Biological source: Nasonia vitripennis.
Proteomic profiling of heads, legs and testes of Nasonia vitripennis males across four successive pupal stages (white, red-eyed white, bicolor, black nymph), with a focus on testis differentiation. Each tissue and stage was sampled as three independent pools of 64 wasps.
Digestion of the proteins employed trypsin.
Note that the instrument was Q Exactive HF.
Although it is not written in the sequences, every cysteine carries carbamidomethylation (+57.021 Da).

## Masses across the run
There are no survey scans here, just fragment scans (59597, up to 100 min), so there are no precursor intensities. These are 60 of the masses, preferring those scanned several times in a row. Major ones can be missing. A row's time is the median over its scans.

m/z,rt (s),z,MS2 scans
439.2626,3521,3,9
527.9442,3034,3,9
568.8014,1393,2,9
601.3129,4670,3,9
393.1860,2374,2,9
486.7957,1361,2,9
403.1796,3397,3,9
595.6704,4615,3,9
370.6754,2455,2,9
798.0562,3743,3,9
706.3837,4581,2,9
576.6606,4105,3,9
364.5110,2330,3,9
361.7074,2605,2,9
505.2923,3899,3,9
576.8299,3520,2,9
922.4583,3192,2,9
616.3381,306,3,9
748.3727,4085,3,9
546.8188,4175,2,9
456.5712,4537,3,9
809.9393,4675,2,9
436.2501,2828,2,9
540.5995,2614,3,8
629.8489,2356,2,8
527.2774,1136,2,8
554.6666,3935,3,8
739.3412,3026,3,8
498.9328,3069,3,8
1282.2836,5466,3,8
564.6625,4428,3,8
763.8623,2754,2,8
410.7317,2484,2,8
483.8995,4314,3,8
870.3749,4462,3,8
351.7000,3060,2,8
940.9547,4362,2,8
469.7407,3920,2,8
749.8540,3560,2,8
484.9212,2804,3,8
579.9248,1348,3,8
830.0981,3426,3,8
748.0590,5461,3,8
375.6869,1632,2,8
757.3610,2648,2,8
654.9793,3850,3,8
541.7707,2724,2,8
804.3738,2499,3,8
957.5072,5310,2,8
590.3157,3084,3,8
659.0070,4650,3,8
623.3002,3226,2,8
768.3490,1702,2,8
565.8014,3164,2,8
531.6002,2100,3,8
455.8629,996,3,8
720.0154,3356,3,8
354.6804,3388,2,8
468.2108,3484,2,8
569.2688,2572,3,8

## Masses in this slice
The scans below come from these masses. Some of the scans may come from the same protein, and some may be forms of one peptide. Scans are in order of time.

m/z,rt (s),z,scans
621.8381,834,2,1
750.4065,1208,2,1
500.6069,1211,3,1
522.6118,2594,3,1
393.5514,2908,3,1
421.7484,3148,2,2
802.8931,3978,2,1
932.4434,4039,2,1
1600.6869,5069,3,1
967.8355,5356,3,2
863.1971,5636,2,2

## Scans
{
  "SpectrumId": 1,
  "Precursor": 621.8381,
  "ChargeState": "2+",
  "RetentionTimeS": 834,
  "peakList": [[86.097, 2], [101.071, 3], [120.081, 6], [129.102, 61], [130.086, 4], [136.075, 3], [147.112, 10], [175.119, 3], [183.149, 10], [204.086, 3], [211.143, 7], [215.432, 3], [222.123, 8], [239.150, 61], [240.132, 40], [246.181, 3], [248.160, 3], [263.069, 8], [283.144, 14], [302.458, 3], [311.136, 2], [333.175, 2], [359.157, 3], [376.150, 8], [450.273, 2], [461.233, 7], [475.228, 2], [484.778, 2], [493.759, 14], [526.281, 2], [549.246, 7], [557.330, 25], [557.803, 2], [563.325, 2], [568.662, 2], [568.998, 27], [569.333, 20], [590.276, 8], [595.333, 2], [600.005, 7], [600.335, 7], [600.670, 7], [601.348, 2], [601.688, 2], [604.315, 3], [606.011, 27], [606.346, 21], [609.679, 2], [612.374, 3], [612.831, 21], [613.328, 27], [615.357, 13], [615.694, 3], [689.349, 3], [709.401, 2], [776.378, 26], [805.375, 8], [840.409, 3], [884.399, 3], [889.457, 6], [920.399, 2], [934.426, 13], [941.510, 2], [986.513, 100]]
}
Peak identities: [(86.097, "immonium L/I"), (101.071, "a1"), (129.102, "y1-H2O"), (130.086, "y1-NH3"), (147.112, "y1"), (183.149, "int(PI-CO)"), (211.143, "int(PI)"), (239.150, "b2-H2O"), (240.132, "b2-NH3"), (333.175, "y3"), (450.273, "b4-NH3"), (461.233, "y4"), (493.759, "y9++"), (526.281, "int(PISVE)"), (557.803, "y10++"), (590.276, "y5"), (612.831, "precursor-H2O++"), (613.328, "precursor-NH3++"), (689.349, "y6"), (776.378, "y7"), (889.457, "y8"), (986.513, "y9")]
Proposed peptides:
- QKPISVEQGEK (99%)

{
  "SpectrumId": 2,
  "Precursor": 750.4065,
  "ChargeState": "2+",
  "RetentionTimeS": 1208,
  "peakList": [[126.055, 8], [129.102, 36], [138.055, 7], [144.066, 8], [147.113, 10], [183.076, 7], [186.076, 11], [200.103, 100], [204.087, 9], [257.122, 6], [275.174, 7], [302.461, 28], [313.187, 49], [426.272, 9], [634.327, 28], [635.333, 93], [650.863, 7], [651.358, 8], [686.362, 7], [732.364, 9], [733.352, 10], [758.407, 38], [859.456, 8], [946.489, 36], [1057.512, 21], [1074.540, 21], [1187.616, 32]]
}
Peak identities: [(129.102, "y1-H2O"), (147.113, "y1"), (183.076, "b2-NH3"), (200.103, "b2"), (275.174, "y2"), (313.187, "b3"), (426.272, "b4"), (650.863, "y11++"), (758.407, "y6"), (859.456, "y7"), (946.489, "y8"), (1057.512, "y9-NH3"), (1074.540, "y9"), (1187.616, "y10")]
Proposed peptides:
- AQILQSTPKEEQK (99%)

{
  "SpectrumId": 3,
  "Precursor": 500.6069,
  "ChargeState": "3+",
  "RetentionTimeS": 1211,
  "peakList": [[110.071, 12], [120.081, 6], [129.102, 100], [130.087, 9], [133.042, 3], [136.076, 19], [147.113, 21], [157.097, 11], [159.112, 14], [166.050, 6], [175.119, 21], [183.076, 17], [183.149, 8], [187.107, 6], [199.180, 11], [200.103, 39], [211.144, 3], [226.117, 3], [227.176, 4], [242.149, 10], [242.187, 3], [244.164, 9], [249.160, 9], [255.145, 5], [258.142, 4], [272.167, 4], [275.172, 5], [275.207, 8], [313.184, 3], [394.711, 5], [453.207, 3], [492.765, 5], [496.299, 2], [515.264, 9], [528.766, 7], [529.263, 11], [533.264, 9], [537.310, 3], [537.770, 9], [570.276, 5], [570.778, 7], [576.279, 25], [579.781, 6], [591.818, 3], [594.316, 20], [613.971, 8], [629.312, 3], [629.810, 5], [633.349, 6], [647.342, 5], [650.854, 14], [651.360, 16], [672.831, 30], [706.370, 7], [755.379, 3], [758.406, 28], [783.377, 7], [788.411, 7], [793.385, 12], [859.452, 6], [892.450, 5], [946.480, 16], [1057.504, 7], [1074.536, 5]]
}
Same neutral mass as scan 2, in a different charge state and at about the same time. Recurring here: that scan's b3, y1, y2, y6, y7, y8, y9 and y11++.
Peak identities: [(129.102, "y1-H2O"), (130.087, "y1-NH3"), (147.113, "y1"), (183.076, "b2-NH3"), (200.103, "b2"), (258.142, "y2-NH3"), (275.172, "y2"), (313.184, "b3"), (528.766, "y9-H2O++"), (529.263, "y9-NH3++"), (533.264, "y4"), (537.310, "b5-NH3"), (537.770, "y9++"), (594.316, "y10++"), (650.854, "y11++"), (651.360, "y11++ 13C"), (706.370, "y12-NH3++"), (758.406, "y6"), (859.452, "y7"), (946.480, "y8"), (1057.504, "y9-NH3"), (1074.536, "y9")]
Proposed peptides:
- AQILQSTPKEEQK (99%)

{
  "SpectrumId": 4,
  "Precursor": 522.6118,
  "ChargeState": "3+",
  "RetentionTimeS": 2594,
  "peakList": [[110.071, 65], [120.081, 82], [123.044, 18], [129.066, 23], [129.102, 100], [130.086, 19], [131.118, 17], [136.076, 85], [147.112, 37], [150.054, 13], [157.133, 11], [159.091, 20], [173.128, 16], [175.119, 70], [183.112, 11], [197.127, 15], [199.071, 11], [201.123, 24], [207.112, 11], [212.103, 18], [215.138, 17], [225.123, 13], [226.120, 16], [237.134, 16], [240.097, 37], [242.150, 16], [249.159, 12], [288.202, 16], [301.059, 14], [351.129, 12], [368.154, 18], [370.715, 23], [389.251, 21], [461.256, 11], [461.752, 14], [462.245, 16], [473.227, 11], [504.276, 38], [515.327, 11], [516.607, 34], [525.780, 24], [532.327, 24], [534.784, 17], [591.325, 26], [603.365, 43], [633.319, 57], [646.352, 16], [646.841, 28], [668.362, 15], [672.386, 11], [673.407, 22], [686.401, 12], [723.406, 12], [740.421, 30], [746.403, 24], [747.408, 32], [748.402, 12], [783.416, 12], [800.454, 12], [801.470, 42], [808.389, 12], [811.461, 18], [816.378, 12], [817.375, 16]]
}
Peak identities: [(110.071, "immonium H"), (175.119, "y1"), (240.097, "b2-NH3"), (288.202, "y2"), (368.154, "b3-NH3"), (370.715, "y6++"), (461.752, "y8-NH3++"), (473.227, "b8-H2O++"), (516.607, "precursor-H2O+++"), (525.780, "y9-H2O++"), (532.327, "y4"), (534.784, "y9++"), (591.325, "y10++"), (603.365, "y5"), (646.352, "y11-H2O++"), (646.841, "y11-NH3++"), (740.421, "y6"), (783.416, "precursor++"), (808.389, "b7-H2O"), (811.461, "y7")]
Proposed peptides:
- QQQLEQAHAMLLR (99%)

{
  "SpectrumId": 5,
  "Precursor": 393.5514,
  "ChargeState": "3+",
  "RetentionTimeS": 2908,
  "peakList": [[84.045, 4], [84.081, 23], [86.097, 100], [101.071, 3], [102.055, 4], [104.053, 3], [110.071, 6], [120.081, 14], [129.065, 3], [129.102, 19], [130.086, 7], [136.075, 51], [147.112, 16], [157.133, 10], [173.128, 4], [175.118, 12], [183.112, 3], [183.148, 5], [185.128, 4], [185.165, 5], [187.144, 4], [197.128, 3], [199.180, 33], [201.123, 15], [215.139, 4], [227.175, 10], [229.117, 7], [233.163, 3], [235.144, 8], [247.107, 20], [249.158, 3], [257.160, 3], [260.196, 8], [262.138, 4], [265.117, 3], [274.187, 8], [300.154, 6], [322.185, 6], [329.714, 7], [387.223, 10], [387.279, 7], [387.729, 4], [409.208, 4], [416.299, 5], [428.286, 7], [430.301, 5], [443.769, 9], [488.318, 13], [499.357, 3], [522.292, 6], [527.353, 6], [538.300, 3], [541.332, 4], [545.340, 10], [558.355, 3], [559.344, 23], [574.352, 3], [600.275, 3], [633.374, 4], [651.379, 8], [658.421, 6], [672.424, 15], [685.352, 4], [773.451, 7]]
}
Peak identities: [(84.045, "immonium E-H2O"), (84.081, "immonium K-NH3"), (86.097, "immonium L/I"), (102.055, "a1"), (129.102, "y1-H2O"), (130.086, "y1-NH3"), (136.075, "immonium Y"), (147.112, "y1"), (265.117, "a2"), (329.714, "y5++"), (387.223, "y6++"), (416.299, "y3"), (443.769, "y7++"), (545.340, "y4"), (658.421, "y5"), (773.451, "y6")]
Proposed peptides:
- EYLDLEIRK (98%)
Probably mixed in: KLSVVYTIVR (3+), giving y1 175.118, y2 274.187, b4 428.286, y4 488.318, b5 527.353, y5 651.379

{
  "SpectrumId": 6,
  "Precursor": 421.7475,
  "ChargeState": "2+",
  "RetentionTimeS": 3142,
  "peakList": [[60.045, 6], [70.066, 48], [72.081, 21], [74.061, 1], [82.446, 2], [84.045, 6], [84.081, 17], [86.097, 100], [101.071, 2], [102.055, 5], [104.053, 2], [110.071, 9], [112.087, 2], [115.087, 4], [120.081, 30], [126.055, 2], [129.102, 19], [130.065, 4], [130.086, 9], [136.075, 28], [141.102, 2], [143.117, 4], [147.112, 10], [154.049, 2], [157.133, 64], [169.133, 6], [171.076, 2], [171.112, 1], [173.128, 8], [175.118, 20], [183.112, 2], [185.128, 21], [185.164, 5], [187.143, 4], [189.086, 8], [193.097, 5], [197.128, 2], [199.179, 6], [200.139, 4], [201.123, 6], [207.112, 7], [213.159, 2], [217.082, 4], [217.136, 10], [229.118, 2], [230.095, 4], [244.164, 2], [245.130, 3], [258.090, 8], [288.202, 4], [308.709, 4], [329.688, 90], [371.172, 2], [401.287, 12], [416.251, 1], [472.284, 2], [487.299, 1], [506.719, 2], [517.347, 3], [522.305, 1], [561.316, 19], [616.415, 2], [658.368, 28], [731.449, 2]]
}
Peak identities: [(70.066, "immonium P"), (86.097, "immonium L/I"), (112.087, "immonium R-NH3"), (157.133, "a2"), (175.118, "y1"), (185.128, "b2"), (230.095, "int(PC-CO)"), (258.090, "int(PC)"), (288.202, "y2"), (329.688, "y5++"), (371.172, "int(LPC)"), (401.287, "y3"), (561.316, "y4"), (658.368, "y5")]
Proposed peptides:
- ALPCLIR (75%)

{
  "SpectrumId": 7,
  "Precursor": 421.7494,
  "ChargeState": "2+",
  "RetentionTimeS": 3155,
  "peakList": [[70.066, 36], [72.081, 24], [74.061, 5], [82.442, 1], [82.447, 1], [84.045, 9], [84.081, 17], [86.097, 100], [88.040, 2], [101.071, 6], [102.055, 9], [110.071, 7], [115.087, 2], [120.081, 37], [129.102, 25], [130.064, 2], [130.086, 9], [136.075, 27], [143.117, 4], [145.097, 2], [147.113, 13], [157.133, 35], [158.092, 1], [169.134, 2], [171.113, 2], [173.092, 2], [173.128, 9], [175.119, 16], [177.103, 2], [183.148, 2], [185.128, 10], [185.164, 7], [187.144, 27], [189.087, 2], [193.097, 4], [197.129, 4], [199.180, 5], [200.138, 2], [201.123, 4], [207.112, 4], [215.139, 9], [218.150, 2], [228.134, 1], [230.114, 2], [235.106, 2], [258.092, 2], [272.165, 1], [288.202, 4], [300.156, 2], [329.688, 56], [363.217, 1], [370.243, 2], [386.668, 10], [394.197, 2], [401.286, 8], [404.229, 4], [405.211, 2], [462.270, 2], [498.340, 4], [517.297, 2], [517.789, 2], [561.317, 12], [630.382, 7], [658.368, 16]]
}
Peak identities: [(70.066, "immonium P"), (86.097, "immonium L/I"), (157.133, "a2"), (158.092, "y1-NH3"), (175.119, "y1"), (185.128, "b2"), (258.092, "int(PC)"), (288.202, "y2"), (329.688, "y5++"), (401.286, "y3"), (561.317, "y4"), (658.368, "y5")]
Proposed peptides:
- ALPCLIR (80%)

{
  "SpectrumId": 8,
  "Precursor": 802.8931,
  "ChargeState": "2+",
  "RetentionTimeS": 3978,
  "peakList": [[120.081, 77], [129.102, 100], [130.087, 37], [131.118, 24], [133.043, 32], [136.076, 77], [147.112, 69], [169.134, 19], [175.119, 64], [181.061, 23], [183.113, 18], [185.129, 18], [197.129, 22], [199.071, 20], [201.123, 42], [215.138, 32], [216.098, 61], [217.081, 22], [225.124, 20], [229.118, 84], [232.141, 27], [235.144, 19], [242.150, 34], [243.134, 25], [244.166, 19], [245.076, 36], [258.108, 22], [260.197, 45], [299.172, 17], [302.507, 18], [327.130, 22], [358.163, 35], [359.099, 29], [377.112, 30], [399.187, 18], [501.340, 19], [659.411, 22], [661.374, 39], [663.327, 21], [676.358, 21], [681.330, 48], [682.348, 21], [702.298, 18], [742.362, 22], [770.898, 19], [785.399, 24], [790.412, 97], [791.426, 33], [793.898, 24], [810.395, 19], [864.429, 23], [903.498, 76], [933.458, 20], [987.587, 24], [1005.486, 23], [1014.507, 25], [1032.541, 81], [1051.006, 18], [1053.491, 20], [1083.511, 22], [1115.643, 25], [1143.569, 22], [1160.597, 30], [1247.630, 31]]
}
Peak identities: [(129.102, "y1-H2O"), (130.087, "y1-NH3"), (133.043, "immonium C(cam)"), (147.112, "y1"), (201.123, "a2"), (229.118, "b2"), (260.197, "y2"), (358.163, "b3"), (501.340, "y4"), (661.374, "y5"), (702.298, "b6"), (790.412, "y6"), (793.898, "precursor-H2O++"), (903.498, "y7"), (1032.541, "y8"), (1143.569, "y9-NH3"), (1160.597, "y9"), (1247.630, "y10")]
Proposed peptides:
- LDESQEIECQILK (99%)

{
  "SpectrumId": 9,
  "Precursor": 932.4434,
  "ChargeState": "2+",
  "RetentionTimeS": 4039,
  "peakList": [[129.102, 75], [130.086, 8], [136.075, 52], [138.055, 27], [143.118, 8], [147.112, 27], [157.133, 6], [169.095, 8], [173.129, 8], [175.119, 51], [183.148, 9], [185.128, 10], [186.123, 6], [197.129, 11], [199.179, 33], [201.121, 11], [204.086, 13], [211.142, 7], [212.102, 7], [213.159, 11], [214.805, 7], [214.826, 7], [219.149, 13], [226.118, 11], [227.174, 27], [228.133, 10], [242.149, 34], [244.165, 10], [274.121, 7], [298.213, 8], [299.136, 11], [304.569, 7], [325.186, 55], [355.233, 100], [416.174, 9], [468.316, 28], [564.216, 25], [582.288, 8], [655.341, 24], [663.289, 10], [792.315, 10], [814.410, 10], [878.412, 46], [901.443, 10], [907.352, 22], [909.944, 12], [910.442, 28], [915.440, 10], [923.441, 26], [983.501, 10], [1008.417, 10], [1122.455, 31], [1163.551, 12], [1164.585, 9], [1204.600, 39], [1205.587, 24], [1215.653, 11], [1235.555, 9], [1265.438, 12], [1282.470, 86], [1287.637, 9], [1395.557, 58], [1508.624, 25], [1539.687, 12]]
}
Peak identities: [(175.119, "y1"), (199.179, "a2"), (227.174, "b2"), (242.149, "int(LQ)"), (274.121, "int(LC)"), (355.233, "b3"), (468.316, "b4"), (564.216, "y4"), (663.289, "y5"), (792.315, "y6"), (907.352, "y7"), (1008.417, "y8"), (1122.455, "y9"), (1265.438, "y10-NH3"), (1282.470, "y10"), (1395.557, "y11"), (1508.624, "y12")]
Proposed peptides:
- LLQLLCNTDEVCNDR picked at isotope +1 (99%)

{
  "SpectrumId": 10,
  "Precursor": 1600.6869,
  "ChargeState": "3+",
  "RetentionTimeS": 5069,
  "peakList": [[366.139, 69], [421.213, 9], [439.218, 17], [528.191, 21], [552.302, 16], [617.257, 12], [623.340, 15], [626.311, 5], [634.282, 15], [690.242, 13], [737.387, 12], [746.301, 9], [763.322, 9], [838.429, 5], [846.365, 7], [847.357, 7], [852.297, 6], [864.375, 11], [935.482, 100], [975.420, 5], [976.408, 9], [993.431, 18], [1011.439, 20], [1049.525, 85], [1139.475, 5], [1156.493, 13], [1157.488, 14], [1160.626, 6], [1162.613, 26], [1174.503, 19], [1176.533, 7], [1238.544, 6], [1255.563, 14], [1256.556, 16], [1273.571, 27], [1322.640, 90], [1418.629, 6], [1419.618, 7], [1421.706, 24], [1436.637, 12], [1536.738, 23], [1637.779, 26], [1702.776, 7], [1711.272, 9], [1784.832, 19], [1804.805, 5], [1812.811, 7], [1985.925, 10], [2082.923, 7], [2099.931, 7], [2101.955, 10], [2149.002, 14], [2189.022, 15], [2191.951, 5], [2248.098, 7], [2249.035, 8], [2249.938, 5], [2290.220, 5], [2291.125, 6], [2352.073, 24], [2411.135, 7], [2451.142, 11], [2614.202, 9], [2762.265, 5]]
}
Peak identities: nothing assigned
Proposed peptides: not identified

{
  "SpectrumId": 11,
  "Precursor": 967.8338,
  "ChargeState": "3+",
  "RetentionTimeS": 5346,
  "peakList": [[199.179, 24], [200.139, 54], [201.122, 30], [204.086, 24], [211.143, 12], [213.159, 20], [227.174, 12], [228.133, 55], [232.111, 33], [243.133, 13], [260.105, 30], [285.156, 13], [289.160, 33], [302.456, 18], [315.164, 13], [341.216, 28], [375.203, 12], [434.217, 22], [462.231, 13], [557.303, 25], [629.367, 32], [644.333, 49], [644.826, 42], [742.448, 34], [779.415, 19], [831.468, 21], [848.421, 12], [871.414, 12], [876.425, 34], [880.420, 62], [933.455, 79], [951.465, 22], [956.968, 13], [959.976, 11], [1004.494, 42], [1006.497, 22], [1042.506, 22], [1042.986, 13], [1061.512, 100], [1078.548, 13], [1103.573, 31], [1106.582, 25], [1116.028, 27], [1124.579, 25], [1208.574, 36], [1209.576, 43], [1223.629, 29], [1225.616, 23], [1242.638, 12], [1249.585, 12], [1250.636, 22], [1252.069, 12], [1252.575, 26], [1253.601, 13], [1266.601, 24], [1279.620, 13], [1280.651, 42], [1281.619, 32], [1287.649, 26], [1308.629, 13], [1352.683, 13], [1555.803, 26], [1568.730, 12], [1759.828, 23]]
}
Peak identities: nothing assigned
Proposed peptides: none found

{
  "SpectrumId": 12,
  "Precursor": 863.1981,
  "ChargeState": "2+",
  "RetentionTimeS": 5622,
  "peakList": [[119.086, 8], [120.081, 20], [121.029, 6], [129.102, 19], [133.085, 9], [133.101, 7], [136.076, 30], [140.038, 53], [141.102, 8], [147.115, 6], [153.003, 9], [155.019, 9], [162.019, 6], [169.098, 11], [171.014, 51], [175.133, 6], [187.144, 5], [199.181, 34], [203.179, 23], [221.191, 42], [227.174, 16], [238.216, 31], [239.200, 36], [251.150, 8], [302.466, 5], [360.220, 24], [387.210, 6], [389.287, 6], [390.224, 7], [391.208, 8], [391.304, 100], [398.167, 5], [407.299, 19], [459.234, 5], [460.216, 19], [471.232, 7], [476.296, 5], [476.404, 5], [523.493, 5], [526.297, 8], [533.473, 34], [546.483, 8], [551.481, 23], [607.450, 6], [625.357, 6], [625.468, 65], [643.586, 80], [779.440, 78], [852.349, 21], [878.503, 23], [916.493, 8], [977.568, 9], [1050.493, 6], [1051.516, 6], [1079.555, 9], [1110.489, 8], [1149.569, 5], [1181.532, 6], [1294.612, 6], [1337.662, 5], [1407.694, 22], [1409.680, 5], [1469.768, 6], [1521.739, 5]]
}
Peak identities: nothing assigned
Proposed peptides: unassigned

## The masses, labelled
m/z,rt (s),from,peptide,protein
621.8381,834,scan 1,QKPISVEQGEK,Cdc42 homolog (A0A7M7G7I9)
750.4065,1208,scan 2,AQILQSTPKEEQK,non-specific serine/threonine protein kinase (A0A7M7GI83)
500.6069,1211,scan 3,AQILQSTPKEEQK,non-specific serine/threonine protein kinase (A0A7M7GI83)
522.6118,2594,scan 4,QQQLEQAHAMLLR,non-specific serine/threonine protein kinase (A0A7M7GI83)
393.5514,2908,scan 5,EYLDLEIRK,non-specific serine/threonine protein kinase (A0A7M7GI83)
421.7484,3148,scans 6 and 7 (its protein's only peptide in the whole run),ALPCLIR (uncertain),"Armadillo repeat-containing protein 8 (A0A7M7G7V4), if the peptide is right (rests on one peptide)"
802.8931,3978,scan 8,LDESQEIECQILK,non-specific serine/threonine protein kinase (A0A7M7GI83)
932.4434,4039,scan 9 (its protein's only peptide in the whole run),LLQLLCNTDEVCNDR picked at isotope +1,Armadillo repeat-containing protein 8 (A0A7M7G7V4) (rests on one peptide)
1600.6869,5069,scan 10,unknown,-
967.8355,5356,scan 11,unknown,-
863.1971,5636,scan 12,unknown,-

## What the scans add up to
- Scans 2, 3, 4, 5 and 8: 4 peptides of non-specific serine/threonine protein kinase (A0A7M7GI83). These scans cover residues 655-663, 688-700, 788-800 and 836-848 of its 973 residues.